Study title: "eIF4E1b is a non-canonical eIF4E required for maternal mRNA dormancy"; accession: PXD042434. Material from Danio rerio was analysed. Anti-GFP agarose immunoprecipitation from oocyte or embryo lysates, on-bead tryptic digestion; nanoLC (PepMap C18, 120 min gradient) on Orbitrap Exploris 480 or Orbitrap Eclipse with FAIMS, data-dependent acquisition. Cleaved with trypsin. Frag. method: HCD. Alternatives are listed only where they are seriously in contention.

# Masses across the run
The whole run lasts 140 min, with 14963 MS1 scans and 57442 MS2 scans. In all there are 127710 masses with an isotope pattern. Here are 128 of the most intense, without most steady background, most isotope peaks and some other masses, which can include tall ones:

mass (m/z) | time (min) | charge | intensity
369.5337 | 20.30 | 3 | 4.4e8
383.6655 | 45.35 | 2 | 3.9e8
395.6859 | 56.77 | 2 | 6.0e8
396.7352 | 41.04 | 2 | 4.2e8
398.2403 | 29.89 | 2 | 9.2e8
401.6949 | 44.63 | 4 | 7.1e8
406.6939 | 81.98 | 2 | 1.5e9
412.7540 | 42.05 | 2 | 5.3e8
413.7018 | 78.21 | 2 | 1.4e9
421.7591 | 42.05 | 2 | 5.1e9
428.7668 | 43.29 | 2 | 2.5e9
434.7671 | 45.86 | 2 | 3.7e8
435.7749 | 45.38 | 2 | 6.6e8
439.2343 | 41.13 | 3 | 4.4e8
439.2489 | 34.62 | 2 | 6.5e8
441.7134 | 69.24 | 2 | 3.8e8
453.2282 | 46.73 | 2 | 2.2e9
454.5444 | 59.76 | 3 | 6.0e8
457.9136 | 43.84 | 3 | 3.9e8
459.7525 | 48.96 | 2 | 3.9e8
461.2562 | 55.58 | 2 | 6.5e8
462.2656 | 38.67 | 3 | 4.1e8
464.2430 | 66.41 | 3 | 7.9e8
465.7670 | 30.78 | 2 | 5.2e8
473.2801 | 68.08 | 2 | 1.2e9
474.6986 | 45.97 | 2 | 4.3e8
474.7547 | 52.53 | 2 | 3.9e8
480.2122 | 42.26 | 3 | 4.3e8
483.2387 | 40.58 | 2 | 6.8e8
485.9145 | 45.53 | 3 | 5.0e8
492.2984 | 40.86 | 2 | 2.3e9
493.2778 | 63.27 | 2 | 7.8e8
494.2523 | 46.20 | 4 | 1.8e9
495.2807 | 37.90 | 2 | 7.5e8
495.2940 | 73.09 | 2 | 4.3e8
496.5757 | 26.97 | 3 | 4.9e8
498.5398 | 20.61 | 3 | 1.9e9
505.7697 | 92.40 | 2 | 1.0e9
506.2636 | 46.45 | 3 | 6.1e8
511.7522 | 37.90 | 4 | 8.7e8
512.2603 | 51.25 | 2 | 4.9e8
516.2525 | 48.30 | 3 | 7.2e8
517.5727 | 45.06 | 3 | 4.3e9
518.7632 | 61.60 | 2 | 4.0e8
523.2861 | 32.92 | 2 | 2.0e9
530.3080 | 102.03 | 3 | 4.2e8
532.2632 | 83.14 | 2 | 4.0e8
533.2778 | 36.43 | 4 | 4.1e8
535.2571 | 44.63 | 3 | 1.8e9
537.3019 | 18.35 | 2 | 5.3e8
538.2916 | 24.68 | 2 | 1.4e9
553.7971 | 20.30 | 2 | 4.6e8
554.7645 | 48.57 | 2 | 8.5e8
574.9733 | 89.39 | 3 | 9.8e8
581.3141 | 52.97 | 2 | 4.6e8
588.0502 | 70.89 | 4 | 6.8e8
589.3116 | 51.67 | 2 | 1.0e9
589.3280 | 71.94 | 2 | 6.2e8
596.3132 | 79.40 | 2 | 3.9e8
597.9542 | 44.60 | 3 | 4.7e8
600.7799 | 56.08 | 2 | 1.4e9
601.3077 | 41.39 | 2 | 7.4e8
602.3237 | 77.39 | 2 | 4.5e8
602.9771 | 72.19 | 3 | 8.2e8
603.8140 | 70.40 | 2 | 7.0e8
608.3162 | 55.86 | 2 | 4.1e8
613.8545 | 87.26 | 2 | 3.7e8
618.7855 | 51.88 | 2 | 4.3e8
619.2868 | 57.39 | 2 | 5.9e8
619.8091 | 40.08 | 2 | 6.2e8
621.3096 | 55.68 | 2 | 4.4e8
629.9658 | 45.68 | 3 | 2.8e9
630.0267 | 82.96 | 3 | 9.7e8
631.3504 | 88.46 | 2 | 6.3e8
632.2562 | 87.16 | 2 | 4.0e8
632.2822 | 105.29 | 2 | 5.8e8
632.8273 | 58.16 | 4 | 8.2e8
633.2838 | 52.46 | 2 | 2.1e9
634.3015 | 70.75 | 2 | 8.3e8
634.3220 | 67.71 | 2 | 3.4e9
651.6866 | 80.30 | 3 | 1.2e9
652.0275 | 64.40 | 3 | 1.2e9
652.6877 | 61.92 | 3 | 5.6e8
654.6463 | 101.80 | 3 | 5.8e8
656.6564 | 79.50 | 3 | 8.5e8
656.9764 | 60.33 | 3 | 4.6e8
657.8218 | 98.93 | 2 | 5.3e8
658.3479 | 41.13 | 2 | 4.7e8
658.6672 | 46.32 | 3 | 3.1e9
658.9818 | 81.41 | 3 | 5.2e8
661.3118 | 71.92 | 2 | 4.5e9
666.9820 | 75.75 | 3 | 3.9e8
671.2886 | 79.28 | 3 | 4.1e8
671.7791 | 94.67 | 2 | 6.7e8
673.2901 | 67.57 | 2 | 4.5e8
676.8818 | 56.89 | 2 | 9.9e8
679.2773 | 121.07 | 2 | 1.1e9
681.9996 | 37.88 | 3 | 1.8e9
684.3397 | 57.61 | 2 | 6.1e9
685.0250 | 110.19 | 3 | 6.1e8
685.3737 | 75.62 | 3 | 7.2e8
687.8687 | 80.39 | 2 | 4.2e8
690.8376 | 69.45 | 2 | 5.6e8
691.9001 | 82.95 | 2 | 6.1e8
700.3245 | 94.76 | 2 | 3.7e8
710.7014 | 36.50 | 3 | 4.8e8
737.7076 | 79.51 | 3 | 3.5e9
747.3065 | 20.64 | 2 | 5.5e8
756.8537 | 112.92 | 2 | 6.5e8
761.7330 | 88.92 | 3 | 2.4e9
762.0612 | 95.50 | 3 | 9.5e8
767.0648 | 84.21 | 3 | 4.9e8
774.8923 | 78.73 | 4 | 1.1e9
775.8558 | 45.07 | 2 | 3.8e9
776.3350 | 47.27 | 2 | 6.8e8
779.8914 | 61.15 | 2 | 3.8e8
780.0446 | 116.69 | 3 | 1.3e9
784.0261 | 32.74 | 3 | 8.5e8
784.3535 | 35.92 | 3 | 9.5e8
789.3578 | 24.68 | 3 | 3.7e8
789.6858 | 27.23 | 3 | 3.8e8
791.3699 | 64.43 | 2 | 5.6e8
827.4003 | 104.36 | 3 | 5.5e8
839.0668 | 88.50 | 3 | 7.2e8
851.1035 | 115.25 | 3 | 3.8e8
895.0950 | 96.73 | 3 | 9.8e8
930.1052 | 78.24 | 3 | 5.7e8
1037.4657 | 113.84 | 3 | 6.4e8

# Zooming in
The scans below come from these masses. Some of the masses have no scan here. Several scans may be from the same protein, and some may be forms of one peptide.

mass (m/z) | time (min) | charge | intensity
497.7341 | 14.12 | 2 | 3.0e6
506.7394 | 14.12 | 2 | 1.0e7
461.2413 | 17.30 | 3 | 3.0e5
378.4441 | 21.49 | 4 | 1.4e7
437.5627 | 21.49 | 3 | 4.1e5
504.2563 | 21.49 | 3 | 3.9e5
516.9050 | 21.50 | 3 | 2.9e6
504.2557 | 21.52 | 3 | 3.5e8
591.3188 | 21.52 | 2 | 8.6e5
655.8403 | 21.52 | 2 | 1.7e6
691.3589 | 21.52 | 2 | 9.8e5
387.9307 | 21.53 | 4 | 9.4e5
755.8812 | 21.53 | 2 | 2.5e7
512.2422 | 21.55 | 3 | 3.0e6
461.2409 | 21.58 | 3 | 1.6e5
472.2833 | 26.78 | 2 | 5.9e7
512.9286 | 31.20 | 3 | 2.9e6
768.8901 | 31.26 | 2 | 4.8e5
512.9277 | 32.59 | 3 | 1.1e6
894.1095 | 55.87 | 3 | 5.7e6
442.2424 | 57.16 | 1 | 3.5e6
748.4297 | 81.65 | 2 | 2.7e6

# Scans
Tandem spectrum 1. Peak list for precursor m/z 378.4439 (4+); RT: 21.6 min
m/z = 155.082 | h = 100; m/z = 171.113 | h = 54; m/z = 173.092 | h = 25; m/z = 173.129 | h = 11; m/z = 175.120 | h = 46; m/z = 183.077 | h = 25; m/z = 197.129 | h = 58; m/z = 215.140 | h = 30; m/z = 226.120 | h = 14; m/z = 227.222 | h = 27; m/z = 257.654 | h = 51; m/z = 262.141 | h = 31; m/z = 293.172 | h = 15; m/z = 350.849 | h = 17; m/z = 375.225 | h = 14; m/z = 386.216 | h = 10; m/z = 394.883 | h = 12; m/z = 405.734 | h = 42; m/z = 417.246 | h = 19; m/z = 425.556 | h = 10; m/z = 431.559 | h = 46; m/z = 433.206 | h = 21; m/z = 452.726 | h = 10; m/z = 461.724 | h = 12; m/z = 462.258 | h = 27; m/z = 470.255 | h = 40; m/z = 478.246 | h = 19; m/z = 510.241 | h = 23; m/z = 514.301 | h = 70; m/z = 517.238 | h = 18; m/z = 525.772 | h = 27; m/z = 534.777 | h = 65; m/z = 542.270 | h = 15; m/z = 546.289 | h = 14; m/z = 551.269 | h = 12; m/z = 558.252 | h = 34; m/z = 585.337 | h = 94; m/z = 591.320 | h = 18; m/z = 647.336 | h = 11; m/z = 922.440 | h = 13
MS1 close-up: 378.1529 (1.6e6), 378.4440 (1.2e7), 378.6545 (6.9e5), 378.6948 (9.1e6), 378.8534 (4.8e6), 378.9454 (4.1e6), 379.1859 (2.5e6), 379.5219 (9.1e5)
Top candidate: EAELEEHREQIK
Probability: 0.90
Protein: Eukaryotic translation initiation factor 4 gamma 1a isoform X1 (eif4g1a, A0A8M3B020)
Peak labels:
a2: 173.092
b2-H2O: 183.077
y6(2+): 405.734
y7(2+): 470.255
y8-H2O(2+): 525.772
y8(2+): 534.777
int HREQ: 551.269
y9(2+): 591.320
y10-NH3(2+): 647.336

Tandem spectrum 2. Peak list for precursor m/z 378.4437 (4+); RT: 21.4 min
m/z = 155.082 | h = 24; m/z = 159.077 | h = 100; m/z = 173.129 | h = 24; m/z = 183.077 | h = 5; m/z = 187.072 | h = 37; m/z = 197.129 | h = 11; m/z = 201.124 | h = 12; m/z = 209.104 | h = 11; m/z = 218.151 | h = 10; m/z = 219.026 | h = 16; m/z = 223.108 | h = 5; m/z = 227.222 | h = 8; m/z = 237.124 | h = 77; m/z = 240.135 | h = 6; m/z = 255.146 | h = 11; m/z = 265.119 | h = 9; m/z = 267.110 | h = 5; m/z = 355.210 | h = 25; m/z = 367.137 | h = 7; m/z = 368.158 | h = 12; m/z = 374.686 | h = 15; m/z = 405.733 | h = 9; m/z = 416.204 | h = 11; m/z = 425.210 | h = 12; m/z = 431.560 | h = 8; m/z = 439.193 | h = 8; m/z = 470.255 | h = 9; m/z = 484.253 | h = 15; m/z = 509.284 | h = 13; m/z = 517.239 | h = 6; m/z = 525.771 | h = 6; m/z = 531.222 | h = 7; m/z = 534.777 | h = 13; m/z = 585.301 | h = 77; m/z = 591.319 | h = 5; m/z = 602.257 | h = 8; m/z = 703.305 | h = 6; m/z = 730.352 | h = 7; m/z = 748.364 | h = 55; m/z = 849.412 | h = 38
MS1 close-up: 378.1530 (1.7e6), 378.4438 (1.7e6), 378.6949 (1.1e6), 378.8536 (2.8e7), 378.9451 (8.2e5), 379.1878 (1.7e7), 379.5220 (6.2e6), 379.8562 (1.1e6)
Same precursor as scan 1 and at about the same time. The peaks in common include scan 1's y6(2+), y7(2+), y8(2+) and y9(2+).
Top candidate: EAELEEHREQIK
Probability: 0.90
Protein: Eukaryotic translation initiation factor 4 gamma 1a isoform X1 (eif4g1a, A0A8M3B020)
Peak labels:
b2-H2O: 183.077
y6(2+): 405.733
b4-H2O: 425.210
y7(2+): 470.255
y8-H2O(2+): 525.771
y8(2+): 534.777
y9(2+): 591.319

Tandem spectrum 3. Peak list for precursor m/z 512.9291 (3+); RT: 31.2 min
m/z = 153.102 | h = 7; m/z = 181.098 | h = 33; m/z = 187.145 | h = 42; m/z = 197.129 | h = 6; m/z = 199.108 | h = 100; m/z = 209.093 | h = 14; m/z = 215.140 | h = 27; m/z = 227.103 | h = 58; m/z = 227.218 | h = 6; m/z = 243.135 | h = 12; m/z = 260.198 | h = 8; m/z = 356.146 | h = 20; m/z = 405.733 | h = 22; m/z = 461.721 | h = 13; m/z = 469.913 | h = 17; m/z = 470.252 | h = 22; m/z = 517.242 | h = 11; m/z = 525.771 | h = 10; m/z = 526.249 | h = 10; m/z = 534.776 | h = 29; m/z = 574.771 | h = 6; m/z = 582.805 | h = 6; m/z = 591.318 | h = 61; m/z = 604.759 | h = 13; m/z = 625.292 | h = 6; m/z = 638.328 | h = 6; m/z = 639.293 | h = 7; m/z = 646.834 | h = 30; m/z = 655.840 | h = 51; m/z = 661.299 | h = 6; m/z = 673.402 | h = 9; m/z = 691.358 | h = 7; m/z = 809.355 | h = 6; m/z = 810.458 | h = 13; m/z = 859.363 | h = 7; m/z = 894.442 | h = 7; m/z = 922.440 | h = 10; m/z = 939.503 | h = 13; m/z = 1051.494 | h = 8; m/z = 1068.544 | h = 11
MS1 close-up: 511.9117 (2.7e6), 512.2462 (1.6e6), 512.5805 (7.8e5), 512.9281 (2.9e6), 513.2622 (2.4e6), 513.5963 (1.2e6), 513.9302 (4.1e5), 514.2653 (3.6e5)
Compared with scan 1, the neutral mass is about 26.02 Da heavier. Recurring here: scan 1's y6(2+), y7(2+), y8(2+) and y9(2+).
Top candidate: [+26.0157]-EAELEEHREQIK
Probability: 0.85
Protein: Eukaryotic translation initiation factor 4 gamma 1a isoform X1 (eif4g1a, A0A8M3B020)
Peak labels:
a2: 199.108
b2-H2O: 209.093
int EL-CO: 215.140
b2: 227.103
int EL: 243.135
y2: 260.198
b3: 356.146
y6(2+): 405.733
y7(2+): 470.252
y8-H2O(2+): 525.771
y8(2+): 534.776
y9-NH3(2+): 582.805
y9(2+): 591.318
b10(2+): 639.293
y10-H2O(2+): 646.834
y10(2+): 655.840
y5: 673.402
y11(2+): 691.358
y6: 810.458
y7: 939.503
y8: 1068.544

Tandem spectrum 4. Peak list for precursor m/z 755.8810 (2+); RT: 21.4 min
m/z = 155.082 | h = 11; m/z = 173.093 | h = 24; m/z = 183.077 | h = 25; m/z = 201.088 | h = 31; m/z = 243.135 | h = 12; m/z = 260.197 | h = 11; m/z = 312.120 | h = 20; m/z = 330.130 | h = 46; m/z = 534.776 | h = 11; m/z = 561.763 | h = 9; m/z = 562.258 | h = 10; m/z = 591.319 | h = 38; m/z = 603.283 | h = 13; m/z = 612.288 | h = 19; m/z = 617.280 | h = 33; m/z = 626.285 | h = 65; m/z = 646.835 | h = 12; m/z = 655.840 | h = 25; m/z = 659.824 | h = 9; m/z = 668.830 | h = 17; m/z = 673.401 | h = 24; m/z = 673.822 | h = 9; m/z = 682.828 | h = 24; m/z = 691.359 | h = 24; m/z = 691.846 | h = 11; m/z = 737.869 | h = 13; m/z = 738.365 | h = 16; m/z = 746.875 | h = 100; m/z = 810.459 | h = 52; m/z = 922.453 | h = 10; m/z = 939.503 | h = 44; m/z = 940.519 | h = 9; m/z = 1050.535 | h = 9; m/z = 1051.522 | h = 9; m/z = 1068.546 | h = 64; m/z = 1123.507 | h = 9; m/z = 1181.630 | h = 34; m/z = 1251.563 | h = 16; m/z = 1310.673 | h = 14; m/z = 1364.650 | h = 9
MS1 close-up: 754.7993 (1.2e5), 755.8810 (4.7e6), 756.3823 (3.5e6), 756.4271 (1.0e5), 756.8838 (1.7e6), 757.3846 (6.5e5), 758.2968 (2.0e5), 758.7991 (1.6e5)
Compared with scan 3, this peptide measures about 26.02 Da lighter. Recurring here: scan 3's y5, y6, y7, y8, y8(2+), y9(2+), y10(2+) and y11(2+). Shifted by that mass, divided by the ion's charge: that scan's b2 to 201.088, b3 to 330.130, b10(2+) to 626.285.
Top candidate: EAELEEHREQIK
Probability: 0.99
Protein: Eukaryotic translation initiation factor 4 gamma 1a isoform X1 (eif4g1a, A0A8M3B020)
Peak labels:
a2: 173.093
b2-H2O: 183.077
b2: 201.088
int EL: 243.135
y2: 260.197
b3-H2O: 312.120
b3: 330.130
y8(2+): 534.776
b9(2+): 562.258
y9(2+): 591.319
b10-H2O(2+): 617.280
b10(2+): 626.285
y10-H2O(2+): 646.835
y10(2+): 655.840
y5: 673.401
b11-H2O(2+): 673.822
b11(2+): 682.828
y11(2+): 691.359
prec-H2O(2+): 746.875
y6: 810.459
y7: 939.503
y8-H2O: 1050.535
y8-NH3: 1051.522
y8: 1068.546
b9: 1123.507
y9: 1181.630
b10: 1251.563
y10: 1310.673
b11: 1364.650

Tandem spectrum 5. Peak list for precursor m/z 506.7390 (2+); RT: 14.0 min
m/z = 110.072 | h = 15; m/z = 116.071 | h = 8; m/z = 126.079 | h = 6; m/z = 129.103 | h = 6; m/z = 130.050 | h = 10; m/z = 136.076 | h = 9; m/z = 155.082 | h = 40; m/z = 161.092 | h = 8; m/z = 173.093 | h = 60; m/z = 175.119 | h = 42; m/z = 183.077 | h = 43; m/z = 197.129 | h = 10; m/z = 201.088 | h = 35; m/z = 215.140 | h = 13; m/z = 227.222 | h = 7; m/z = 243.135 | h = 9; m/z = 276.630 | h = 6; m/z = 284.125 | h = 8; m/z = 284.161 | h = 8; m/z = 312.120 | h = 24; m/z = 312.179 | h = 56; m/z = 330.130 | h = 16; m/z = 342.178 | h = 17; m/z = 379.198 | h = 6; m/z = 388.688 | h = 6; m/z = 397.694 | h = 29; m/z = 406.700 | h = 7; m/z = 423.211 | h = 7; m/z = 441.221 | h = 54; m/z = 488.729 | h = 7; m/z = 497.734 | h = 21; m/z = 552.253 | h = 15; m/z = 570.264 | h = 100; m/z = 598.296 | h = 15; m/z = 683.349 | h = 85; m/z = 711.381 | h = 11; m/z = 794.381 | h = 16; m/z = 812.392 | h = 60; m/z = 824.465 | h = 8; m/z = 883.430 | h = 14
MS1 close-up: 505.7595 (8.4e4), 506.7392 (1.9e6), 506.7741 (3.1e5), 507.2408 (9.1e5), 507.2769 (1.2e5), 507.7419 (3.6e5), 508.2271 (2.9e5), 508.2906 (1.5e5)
Compared with scan 4, this peptide measures about 498.28 Da lighter. The peaks in common include that scan's b2 and b3. Shifted by that mass: that scan's y5 to 175.119 (y1 here), y6 to 312.179 (y2 here), y7 to 441.221 (y3 here), y8 to 570.264 (y4 here), y9 to 683.349 (y5 here).
Top candidate: EAELEEHR
Probability: 0.99
Protein: Eukaryotic translation initiation factor 4 gamma 1a isoform X1 (eif4g1a, A0A8M3B020)
Peak labels:
imm. H: 110.072
a2: 173.093
y1: 175.119
b2-H2O: 183.077
b2: 201.088
int EL-CO: 215.140
int EL: 243.135
y4-H2O(2+): 276.630
b3-H2O: 312.120
y2: 312.179
b3: 330.130
y5(2+): 342.178
y6-H2O(2+): 397.694
y6(2+): 406.700
y3-H2O: 423.211
y3: 441.221
prec-H2O(2+): 497.734
y4-H2O: 552.253
y4: 570.264
y5: 683.349
y6-H2O: 794.381
y6: 812.392
y7: 883.430

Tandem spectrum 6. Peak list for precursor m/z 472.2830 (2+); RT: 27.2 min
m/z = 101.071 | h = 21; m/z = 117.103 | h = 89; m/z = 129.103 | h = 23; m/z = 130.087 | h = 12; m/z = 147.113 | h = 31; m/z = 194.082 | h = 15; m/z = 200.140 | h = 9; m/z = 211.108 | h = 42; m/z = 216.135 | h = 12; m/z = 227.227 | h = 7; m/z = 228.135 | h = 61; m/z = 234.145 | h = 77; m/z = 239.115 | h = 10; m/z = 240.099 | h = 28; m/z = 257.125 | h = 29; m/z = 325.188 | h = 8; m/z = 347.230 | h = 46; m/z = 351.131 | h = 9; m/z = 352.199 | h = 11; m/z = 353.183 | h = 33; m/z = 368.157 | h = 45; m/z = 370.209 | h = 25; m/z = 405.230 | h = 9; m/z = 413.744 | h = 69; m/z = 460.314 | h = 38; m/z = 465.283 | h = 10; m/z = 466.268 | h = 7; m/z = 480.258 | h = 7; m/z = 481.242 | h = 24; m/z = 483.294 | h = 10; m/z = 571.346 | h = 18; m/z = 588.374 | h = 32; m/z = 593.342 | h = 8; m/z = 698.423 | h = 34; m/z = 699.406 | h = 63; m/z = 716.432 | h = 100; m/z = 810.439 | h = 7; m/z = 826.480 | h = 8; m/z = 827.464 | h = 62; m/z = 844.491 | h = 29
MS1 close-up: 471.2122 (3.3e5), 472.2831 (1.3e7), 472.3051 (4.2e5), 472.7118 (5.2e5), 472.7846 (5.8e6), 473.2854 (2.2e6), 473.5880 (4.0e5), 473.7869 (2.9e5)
Top candidate: VQQQLLSK
Probability: 0.99
Protein: Eukaryotic translation initiation factor 4 gamma 1a isoform X1 (eif4g1a, A0A8M3B020)
Peak labels:
imm. Q: 101.071
y1-H2O: 129.103
y1-NH3: 130.087
y1: 147.113
a2: 200.140
b2-NH3: 211.108
y2-H2O: 216.135
b2: 228.135
y2: 234.145
int QQ: 257.125
y3: 347.230
int QQL: 370.209
y7-H2O(2+): 413.744
y4: 460.314
int QQLL: 483.294
y5-NH3: 571.346
y5: 588.374
y6-H2O: 698.423
y6-NH3: 699.406
y6: 716.432
y7-H2O: 826.480
y7-NH3: 827.464
y7: 844.491

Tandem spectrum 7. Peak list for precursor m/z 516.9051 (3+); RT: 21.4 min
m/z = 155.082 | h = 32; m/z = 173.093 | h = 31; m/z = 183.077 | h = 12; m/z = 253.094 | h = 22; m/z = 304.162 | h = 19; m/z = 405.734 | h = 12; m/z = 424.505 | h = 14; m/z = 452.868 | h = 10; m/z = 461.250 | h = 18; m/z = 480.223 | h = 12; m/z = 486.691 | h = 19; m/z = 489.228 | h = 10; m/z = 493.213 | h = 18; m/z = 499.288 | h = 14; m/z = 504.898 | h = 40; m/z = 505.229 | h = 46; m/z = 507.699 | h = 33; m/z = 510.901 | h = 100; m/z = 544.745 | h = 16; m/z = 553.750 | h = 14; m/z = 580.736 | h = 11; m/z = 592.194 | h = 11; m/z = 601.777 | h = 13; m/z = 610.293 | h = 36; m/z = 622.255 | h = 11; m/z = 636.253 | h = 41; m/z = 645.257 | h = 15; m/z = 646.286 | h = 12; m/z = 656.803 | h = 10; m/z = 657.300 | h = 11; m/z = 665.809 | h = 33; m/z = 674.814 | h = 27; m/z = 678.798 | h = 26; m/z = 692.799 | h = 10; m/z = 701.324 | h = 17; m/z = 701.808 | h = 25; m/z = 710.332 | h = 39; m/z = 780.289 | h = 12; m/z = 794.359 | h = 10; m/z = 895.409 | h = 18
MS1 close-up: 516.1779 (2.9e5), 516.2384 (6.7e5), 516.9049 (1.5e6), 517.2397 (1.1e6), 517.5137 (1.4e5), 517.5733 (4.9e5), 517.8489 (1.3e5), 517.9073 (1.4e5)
Compared with scan 4, this peptide measures about 37.95 Da heavier. Moved by the same mass, divided by the ion's charge: scan 4's b10(2+) to 645.257, y8(2+) to 553.750, y9(2+) to 610.293, y10(2+) to 674.814, y11(2+) to 710.332.
Top candidate: EAELEEHREQIK and a calcium ion in place of two protons (+37.947 Da), position not fixed by the fragments
Probability: 0.90
Protein: Eukaryotic translation initiation factor 4 gamma 1a isoform X1 (eif4g1a, A0A8M3B020)
Peak labels:
a2: 173.093
b2-H2O: 183.077
y6(2+): 405.734
y7-H2O(2+): 461.250
y4-H2O: 499.288
b8-H2O(2+): 507.699
prec-H2O(3+): 510.901
y8-H2O(2+): 544.745
y8(2+): 553.750
b5-H2O: 592.194
y9-NH3(2+): 601.777
y9(2+): 610.293
b10-H2O(2+): 636.253
b10(2+): 645.257
y10-H2O(2+): 665.809
y10(2+): 674.814
b11-H2O(2+): 692.799
y11-H2O(2+): 701.324
y11(2+): 710.332

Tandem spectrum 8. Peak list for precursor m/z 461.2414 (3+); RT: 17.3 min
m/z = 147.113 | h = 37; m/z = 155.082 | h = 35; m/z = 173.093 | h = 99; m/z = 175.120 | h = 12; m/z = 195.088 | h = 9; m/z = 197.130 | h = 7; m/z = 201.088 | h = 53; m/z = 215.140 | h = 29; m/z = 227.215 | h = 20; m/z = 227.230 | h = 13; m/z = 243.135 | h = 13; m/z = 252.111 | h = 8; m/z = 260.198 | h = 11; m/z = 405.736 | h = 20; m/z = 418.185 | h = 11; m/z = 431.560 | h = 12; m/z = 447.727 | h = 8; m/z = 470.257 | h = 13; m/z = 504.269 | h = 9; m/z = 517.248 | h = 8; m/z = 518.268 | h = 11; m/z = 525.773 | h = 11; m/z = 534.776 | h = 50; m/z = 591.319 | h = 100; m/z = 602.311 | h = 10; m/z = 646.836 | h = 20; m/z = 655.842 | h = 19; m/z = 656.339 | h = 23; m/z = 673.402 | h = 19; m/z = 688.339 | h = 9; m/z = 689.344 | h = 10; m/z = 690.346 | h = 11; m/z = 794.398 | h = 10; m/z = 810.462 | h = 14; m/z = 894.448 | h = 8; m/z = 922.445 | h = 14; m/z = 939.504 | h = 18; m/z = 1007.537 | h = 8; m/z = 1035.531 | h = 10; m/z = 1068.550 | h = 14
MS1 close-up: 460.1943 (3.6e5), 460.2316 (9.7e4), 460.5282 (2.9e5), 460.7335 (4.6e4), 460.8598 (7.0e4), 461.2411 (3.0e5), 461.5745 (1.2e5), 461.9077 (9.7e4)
Against scan 2, this peptide measures about 129.04 Da lighter. Recurring here: that scan's y6(2+), y7(2+), y8(2+) and y9(2+).
Top candidate: AELEEHREQIK
Probability: 0.99
Protein: Eukaryotic translation initiation factor 4 gamma 1a isoform X1 (eif4g1a, A0A8M3B020)
Peak labels:
y1: 147.113
a2: 173.093
b2: 201.088
int EL-CO: 215.140
int EL: 243.135
y2: 260.198
y6(2+): 405.736
y7(2+): 470.257
y8-H2O(2+): 525.773
y8(2+): 534.776
y9(2+): 591.319
y10-H2O(2+): 646.836
y10(2+): 655.842
y10(2+) isotope: 656.339
y5: 673.402
y6: 810.462
y7: 939.504
y8: 1068.550

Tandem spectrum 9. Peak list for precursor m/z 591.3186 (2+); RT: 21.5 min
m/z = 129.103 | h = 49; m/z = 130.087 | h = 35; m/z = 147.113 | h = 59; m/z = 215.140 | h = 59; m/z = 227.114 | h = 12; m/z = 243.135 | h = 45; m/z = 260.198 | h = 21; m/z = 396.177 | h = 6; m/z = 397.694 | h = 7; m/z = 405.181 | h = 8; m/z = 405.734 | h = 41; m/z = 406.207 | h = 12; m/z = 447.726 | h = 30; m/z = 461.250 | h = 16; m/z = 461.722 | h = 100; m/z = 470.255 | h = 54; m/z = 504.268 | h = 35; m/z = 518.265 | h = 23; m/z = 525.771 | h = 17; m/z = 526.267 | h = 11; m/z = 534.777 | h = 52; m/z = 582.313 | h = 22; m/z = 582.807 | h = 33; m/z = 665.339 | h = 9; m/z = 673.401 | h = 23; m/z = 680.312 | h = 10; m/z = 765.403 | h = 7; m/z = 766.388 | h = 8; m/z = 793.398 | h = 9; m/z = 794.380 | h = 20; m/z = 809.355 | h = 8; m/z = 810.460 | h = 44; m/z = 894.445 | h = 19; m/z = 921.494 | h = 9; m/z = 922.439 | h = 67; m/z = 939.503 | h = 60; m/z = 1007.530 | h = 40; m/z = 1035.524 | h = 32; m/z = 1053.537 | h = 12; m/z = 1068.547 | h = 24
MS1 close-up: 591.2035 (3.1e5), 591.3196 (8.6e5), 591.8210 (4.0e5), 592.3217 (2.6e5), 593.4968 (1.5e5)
Relative to scan 8, the neutral mass is about 200.08 Da lighter. Shared peaks include scan 8's y2, y5, y6, y6(2+), y7, y7(2+), y8 and y8(2+).
Top candidate: LEEHREQIK
Probability: 0.99
Protein: Eukaryotic translation initiation factor 4 gamma 1a isoform X1 (eif4g1a, A0A8M3B020)
Peak labels:
y1-H2O: 129.103
y1-NH3: 130.087
y1: 147.113
a2: 215.140
b2: 243.135
y2: 260.198
b6(2+): 397.694
y6(2+): 405.734
y7-H2O(2+): 461.250
b7(2+): 461.722
y7(2+): 470.255
b8(2+): 518.265
y8-H2O(2+): 525.771
y8-NH3(2+): 526.267
y8(2+): 534.777
prec-H2O(2+): 582.313
prec-NH3(2+): 582.807
b5: 665.339
y5: 673.401
a6: 766.388
b6: 794.380
y6: 810.460
a7: 894.445
y7-H2O: 921.494
b7: 922.439
y7: 939.503
a8: 1007.530
b8: 1035.524
y8: 1068.547

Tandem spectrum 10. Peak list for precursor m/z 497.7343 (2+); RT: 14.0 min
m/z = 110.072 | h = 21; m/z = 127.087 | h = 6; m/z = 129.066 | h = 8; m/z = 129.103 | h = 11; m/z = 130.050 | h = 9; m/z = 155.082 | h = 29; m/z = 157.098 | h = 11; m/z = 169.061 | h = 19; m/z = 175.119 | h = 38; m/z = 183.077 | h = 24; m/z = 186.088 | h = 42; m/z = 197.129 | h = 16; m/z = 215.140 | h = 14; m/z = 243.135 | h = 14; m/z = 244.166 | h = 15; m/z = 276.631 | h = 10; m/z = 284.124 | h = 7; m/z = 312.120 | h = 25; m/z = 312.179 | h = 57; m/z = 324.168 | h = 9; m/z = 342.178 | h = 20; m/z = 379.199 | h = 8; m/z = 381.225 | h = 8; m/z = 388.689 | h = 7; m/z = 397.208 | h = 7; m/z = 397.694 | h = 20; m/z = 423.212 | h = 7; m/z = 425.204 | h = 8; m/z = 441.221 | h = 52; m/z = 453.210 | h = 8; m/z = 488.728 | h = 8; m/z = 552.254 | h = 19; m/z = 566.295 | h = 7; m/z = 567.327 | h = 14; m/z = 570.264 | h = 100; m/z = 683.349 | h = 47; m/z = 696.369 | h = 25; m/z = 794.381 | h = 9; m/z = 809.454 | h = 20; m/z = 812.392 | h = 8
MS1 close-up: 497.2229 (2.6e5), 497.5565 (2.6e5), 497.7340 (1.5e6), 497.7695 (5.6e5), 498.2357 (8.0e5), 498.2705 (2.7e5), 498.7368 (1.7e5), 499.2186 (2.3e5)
Relative to scan 5, the neutral mass is about 18.01 Da lighter. Shared peaks include scan 5's y1, y2, y3, y4, y5 and y5(2+). Moved by the same mass, divided by the ion's charge: scan 5's b3 to 312.120, y6 to 794.381, y6(2+) to 397.694.
Top candidate: EAE[-18.0106]LEEHR
Probability: 0.65
Other candidates: E[-18.0106]AELEEHR (0.20)
Protein: Eukaryotic translation initiation factor 4 gamma 1a isoform X1 (eif4g1a, A0A8M3B020)
Peak labels, assuming the first:
imm. H: 110.072
y1: 175.119
b2-H2O: 183.077
int LE-CO: 215.140
int LE: 243.135
y4-H2O(2+): 276.631
a3: 284.124
b3: 312.120
y2: 312.179
y5(2+): 342.178
y6-H2O(2+): 388.689
a4: 397.208
y6(2+): 397.694
y3-H2O: 423.212
b4: 425.204
y3: 441.221
prec-H2O(2+): 488.728
y4-H2O: 552.254
y4: 570.264
y5: 683.349
y6: 794.381

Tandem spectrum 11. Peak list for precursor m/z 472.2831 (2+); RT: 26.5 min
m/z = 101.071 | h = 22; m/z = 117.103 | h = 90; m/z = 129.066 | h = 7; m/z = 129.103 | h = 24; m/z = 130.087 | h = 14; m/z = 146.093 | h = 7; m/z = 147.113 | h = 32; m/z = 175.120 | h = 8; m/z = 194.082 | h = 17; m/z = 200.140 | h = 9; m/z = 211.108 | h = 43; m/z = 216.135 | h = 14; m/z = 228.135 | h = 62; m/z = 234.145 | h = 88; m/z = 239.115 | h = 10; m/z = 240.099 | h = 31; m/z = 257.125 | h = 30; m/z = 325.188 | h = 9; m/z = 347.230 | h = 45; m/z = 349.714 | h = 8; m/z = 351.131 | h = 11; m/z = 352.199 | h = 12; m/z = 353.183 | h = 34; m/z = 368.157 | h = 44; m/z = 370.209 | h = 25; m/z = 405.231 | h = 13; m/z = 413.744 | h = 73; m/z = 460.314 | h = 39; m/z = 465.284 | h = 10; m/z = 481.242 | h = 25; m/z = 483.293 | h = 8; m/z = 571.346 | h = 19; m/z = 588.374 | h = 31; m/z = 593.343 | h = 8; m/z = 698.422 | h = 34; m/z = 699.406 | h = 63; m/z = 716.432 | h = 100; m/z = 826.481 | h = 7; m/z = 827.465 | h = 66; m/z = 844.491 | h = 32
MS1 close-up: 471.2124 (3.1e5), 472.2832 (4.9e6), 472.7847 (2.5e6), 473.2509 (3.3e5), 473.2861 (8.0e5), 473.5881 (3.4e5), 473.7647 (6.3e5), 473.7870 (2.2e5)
Same precursor as scan 6. Recurring here: scan 6's b2, y1, y2, y3, y4, y5, y6 and y7.
Top candidate: VQQQLLSK
Probability: 0.99
Protein: Eukaryotic translation initiation factor 4 gamma 1a isoform X1 (eif4g1a, A0A8M3B020)
Peak labels:
imm. Q: 101.071
y1-H2O: 129.103
y1-NH3: 130.087
y1: 147.113
a2: 200.140
b2-NH3: 211.108
y2-H2O: 216.135
b2: 228.135
y2: 234.145
int QQ: 257.125
y3: 347.230
y6-H2O(2+): 349.714
int QQL: 370.209
y7-H2O(2+): 413.744
y4: 460.314
int QQLL: 483.293
y5-NH3: 571.346
y5: 588.374
y6-H2O: 698.422
y6-NH3: 699.406
y6: 716.432
y7-H2O: 826.481
y7-NH3: 827.465
y7: 844.491

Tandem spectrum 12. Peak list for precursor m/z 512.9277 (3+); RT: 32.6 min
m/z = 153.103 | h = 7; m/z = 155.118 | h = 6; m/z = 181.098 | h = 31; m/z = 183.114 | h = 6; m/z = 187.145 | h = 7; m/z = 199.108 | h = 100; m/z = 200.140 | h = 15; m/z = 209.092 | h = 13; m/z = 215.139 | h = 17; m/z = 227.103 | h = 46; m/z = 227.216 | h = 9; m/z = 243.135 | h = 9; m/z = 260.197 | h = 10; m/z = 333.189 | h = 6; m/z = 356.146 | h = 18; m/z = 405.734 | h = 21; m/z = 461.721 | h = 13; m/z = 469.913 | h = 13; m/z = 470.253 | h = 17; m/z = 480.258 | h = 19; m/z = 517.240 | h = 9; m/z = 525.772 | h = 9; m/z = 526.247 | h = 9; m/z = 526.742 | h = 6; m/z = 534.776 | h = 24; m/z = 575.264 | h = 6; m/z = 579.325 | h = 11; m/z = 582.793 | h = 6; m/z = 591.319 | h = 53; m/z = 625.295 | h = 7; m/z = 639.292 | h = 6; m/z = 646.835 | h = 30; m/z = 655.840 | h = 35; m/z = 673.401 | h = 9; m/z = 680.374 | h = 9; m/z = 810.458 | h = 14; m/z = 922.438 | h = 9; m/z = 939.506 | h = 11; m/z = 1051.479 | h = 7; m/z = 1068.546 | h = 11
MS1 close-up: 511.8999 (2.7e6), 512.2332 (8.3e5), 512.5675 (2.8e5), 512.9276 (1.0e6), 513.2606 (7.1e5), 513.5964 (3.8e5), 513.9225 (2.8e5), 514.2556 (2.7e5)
The same precursor as scan 3. Shared peaks include scan 3's y6, y6(2+), y7, y7(2+), y8, y8(2+), y9(2+) and y10(2+).
Top candidate: [+26.0157]-EAELEEHREQIK
Probability: 0.85
Protein: Eukaryotic translation initiation factor 4 gamma 1a isoform X1 (eif4g1a, A0A8M3B020)
Peak labels:
a2: 199.108
b2-H2O: 209.092
int EL-CO: 215.139
b2: 227.103
int EL: 243.135
y2: 260.197
b3: 356.146
y6(2+): 405.734
y7(2+): 470.253
y8-H2O(2+): 525.772
y8(2+): 534.776
b9(2+): 575.264
y9(2+): 591.319
b10(2+): 639.292
y10-H2O(2+): 646.835
y10(2+): 655.840
y5: 673.401
y6: 810.458
y7: 939.506
y8: 1068.546

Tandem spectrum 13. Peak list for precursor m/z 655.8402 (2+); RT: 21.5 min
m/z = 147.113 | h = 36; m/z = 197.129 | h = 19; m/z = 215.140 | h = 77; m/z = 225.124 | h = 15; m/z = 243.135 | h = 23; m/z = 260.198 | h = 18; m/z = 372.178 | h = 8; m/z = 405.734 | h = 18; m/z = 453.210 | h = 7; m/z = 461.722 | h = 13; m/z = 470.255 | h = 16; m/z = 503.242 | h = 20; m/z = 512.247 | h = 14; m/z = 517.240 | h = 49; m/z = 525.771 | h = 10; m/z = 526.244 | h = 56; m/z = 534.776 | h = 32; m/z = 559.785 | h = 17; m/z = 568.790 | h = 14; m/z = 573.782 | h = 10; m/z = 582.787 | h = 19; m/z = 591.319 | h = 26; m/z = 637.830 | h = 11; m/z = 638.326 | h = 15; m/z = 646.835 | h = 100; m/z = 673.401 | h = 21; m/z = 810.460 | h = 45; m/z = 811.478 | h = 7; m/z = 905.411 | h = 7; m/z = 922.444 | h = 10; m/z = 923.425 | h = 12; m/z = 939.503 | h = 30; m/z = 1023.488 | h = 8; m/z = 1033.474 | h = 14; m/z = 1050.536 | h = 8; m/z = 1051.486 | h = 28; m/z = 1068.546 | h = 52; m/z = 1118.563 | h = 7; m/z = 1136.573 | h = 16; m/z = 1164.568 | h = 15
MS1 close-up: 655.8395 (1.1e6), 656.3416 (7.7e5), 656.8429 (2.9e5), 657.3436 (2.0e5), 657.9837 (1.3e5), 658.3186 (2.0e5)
Against scan 8, the neutral mass is about 71.04 Da lighter. The peaks in common include that scan's y5, y6, y6(2+), y7, y7(2+), y8, y8(2+) and y9(2+).
Top candidate: ELEEHREQIK
Probability: 0.99
Protein: Eukaryotic translation initiation factor 4 gamma 1a isoform X1 (eif4g1a, A0A8M3B020)
Peak labels:
y1: 147.113
a2: 215.140
b2-H2O: 225.124
b2: 243.135
y2: 260.198
b3: 372.178
y6(2+): 405.734
b7-H2O(2+): 453.210
y7(2+): 470.255
b8-H2O(2+): 517.240
y8-H2O(2+): 525.771
b8(2+): 526.244
y8(2+): 534.776
b9-H2O(2+): 573.782
b9(2+): 582.787
y9(2+): 591.319
prec-H2O(2+): 646.835
y5: 673.401
y6: 810.460
b7-H2O: 905.411
b7: 923.425
y7: 939.503
a8: 1023.488
b8-H2O: 1033.474
y8-H2O: 1050.536
b8: 1051.486
y8: 1068.546
a9: 1136.573
b9: 1164.568

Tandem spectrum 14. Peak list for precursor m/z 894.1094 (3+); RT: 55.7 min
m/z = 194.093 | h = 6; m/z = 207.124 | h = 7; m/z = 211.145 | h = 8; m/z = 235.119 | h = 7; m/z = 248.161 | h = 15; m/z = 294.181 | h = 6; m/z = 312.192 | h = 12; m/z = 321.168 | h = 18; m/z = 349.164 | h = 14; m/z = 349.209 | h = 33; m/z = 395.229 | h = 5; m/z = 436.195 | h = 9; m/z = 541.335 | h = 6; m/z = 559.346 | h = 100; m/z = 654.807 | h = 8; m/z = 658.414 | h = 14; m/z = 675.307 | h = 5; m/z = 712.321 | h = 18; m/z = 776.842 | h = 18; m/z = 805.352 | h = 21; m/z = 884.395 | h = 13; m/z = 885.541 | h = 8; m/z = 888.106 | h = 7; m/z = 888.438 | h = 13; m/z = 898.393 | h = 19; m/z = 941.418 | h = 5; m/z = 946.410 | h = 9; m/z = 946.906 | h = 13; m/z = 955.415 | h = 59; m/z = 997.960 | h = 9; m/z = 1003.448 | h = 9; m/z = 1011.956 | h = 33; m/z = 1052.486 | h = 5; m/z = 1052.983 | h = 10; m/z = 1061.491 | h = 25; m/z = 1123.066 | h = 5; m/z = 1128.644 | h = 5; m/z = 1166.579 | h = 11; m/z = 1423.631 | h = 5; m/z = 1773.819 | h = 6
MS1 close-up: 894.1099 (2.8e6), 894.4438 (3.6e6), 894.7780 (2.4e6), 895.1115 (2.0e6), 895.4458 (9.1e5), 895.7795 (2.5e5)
Top candidate: GGPHSSGGR[+14.0157]GSQTQDEGWNIVPITTK
Probability: 0.35
Protein: Eukaryotic translation initiation factor 4 gamma 1a isoform X1 (eif4g1a, A0A8M3B020), if the peptide is right
Peak labels:
b3-H2O: 194.093
int PH-CO: 207.124
int PI: 211.145
int PH: 235.119
y2: 248.161
int PIT-H2O: 294.181
int PIT: 312.192
a4: 321.168
b4: 349.164
y3: 349.209
b5: 436.195
y5-H2O: 541.335
y5: 559.346
b14(2+): 654.807
y6: 658.414
b15(2+): 712.321
b16(2+): 776.842
b17(2+): 805.352
y8: 885.541
prec-H2O(3+): 888.106
prec-NH3(3+): 888.438
b18(2+): 898.393
b19-H2O(2+): 946.410
b19-NH3(2+): 946.906
b19(2+): 955.415
b20-NH3(2+): 1003.448
b20(2+): 1011.956
b21-H2O(2+): 1052.486
b21-NH3(2+): 1052.983
b21(2+): 1061.491
y21(2+): 1123.066
y10: 1128.644
b15: 1423.631

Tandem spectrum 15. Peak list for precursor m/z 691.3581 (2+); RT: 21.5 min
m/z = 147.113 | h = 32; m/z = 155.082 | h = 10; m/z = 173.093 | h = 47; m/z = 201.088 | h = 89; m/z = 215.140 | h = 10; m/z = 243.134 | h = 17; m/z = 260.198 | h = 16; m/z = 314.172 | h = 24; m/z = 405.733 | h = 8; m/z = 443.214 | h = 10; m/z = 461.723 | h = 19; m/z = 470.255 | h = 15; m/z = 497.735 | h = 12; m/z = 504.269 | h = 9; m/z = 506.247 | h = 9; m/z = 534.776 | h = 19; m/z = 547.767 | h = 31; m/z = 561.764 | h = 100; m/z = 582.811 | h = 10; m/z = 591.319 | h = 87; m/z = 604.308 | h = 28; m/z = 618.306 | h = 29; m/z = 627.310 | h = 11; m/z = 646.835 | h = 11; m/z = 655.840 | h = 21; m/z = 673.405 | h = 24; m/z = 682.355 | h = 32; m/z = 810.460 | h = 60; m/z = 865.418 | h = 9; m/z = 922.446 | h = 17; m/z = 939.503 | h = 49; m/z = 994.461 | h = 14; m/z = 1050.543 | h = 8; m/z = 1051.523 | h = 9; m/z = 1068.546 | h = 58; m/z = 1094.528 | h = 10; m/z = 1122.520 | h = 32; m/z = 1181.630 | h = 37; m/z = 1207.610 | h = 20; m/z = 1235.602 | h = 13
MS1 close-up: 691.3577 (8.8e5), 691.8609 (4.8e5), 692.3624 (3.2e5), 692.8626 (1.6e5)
Same neutral mass as scan 8, in a different charge state, but 4 min later. Shared peaks include scan 8's y6, y6(2+), y7, y7(2+), y8, y8(2+), y9(2+) and y10(2+).
Top candidate: AELEEHREQIK
Probability: 0.99
Protein: Eukaryotic translation initiation factor 4 gamma 1a isoform X1 (eif4g1a, A0A8M3B020)
Peak labels:
y1: 147.113
a2: 173.093
b2: 201.088
int EL-CO: 215.140
int EL: 243.134
y2: 260.198
b3: 314.172
y6(2+): 405.733
b4: 443.214
y7(2+): 470.255
b8(2+): 497.735
y8(2+): 534.776
b9(2+): 561.764
y9-NH3(2+): 582.811
y9(2+): 591.319
b10(2+): 618.306
y10-H2O(2+): 646.835
y10(2+): 655.840
y5: 673.405
prec-H2O(2+): 682.355
y6: 810.460
b7: 865.418
y7: 939.503
b8: 994.461
y8-H2O: 1050.543
y8-NH3: 1051.523
y8: 1068.546
a9: 1094.528
b9: 1122.520
y9: 1181.630
a10: 1207.610
b10: 1235.602

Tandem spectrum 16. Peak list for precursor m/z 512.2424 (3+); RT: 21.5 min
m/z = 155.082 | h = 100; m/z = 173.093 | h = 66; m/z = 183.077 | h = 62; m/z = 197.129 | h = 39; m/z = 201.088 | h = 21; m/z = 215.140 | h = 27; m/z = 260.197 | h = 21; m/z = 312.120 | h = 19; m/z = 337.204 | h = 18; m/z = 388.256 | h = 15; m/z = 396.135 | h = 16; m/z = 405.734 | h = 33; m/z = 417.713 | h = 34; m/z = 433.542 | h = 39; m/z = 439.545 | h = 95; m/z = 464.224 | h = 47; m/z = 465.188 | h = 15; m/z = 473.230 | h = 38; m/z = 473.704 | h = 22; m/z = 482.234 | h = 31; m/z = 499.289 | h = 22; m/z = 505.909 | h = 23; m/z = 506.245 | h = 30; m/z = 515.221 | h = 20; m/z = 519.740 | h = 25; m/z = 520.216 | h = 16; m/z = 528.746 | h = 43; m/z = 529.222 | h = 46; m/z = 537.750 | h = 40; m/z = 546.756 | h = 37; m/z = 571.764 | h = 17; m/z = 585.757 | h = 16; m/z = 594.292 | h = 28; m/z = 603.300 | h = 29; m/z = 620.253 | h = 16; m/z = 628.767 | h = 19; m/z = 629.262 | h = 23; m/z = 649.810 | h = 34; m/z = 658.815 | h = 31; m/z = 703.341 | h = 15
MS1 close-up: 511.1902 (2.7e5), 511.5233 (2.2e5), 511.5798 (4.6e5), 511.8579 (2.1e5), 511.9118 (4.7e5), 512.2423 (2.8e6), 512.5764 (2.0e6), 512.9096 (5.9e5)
Relative to scan 4, the neutral mass is about 23.96 Da heavier. The peaks in common include scan 4's b2 and y2. Shifted by that mass, divided by the ion's charge: scan 4's y8(2+) to 546.756, y9(2+) to 603.300, y11(2+) to 703.341.
Top candidate: EAELEEHREQIK + an aluminium ion in place of three protons (+23.958 Da) (site open)
Probability: 0.90
Protein: Eukaryotic translation initiation factor 4 gamma 1a isoform X1 (eif4g1a, A0A8M3B020)
Peak labels:
a2: 173.093
b2-H2O: 183.077
b2: 201.088
y2: 260.197
b3-H2O: 312.120
y5(2+): 337.204
y3: 388.256
int ELE[+23.9581]: 396.135
y6(2+): 405.734
y4-H2O: 499.289
y8-H2O(2+): 537.750
y8(2+): 546.756
y9-H2O(2+): 594.292
y9(2+): 603.300
b10-H2O(2+): 629.262
y10-H2O(2+): 658.815
y11(2+): 703.341

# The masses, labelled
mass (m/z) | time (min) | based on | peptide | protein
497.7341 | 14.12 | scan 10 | EAE[-18.0106]LEEHR (site uncertain) | eif4g1a
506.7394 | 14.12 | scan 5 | EAELEEHR | eif4g1a
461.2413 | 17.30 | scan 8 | AELEEHREQIK | eif4g1a
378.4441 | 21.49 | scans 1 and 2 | EAELEEHREQIK | eif4g1a
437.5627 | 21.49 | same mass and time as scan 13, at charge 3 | ELEEHREQIK | eif4g1a
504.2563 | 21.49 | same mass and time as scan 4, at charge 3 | EAELEEHREQIK | eif4g1a
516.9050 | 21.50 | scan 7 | EAELEEHREQIK plus a calcium ion in place of two protons (+37.947 Da), site not determined | eif4g1a
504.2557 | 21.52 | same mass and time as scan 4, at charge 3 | EAELEEHREQIK | eif4g1a
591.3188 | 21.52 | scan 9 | LEEHREQIK | eif4g1a
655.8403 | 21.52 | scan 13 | ELEEHREQIK | eif4g1a
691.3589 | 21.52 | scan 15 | AELEEHREQIK | eif4g1a
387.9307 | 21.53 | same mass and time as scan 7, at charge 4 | EAELEEHREQIK plus a calcium ion in place of two protons (+37.947 Da), site not determined | eif4g1a
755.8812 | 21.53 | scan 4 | EAELEEHREQIK | eif4g1a
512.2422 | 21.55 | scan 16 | EAELEEHREQIK, carrying an aluminium ion in place of three protons (+23.958 Da) at an undetermined site | eif4g1a
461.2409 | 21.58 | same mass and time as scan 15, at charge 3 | AELEEHREQIK | eif4g1a
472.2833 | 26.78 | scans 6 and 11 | VQQQLLSK | eif4g1a
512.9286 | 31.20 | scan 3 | [+26.0157]-EAELEEHREQIK | eif4g1a
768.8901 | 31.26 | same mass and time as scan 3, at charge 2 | [+26.0157]-EAELEEHREQIK | eif4g1a
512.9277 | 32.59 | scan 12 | [+26.0157]-EAELEEHREQIK | eif4g1a
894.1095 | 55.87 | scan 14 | GGPHSSGGR[+14.0157]GSQTQDEGWNIVPITTK (only a guess) | eif4g1a, if the peptide is right
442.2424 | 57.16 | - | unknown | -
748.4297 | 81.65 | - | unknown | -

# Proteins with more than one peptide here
- Scans 1, 2, 3, 4, 5, 6, 7, 8, 9, 10, 11, 12, 13, 15 and 16: 6 peptides of Eukaryotic translation initiation factor 4 gamma 1a isoform X1 (eif4g1a, A0A8M3B020). These scans cover residues 1031-1050 of its 1640 residues. Scan 14 may belong here too.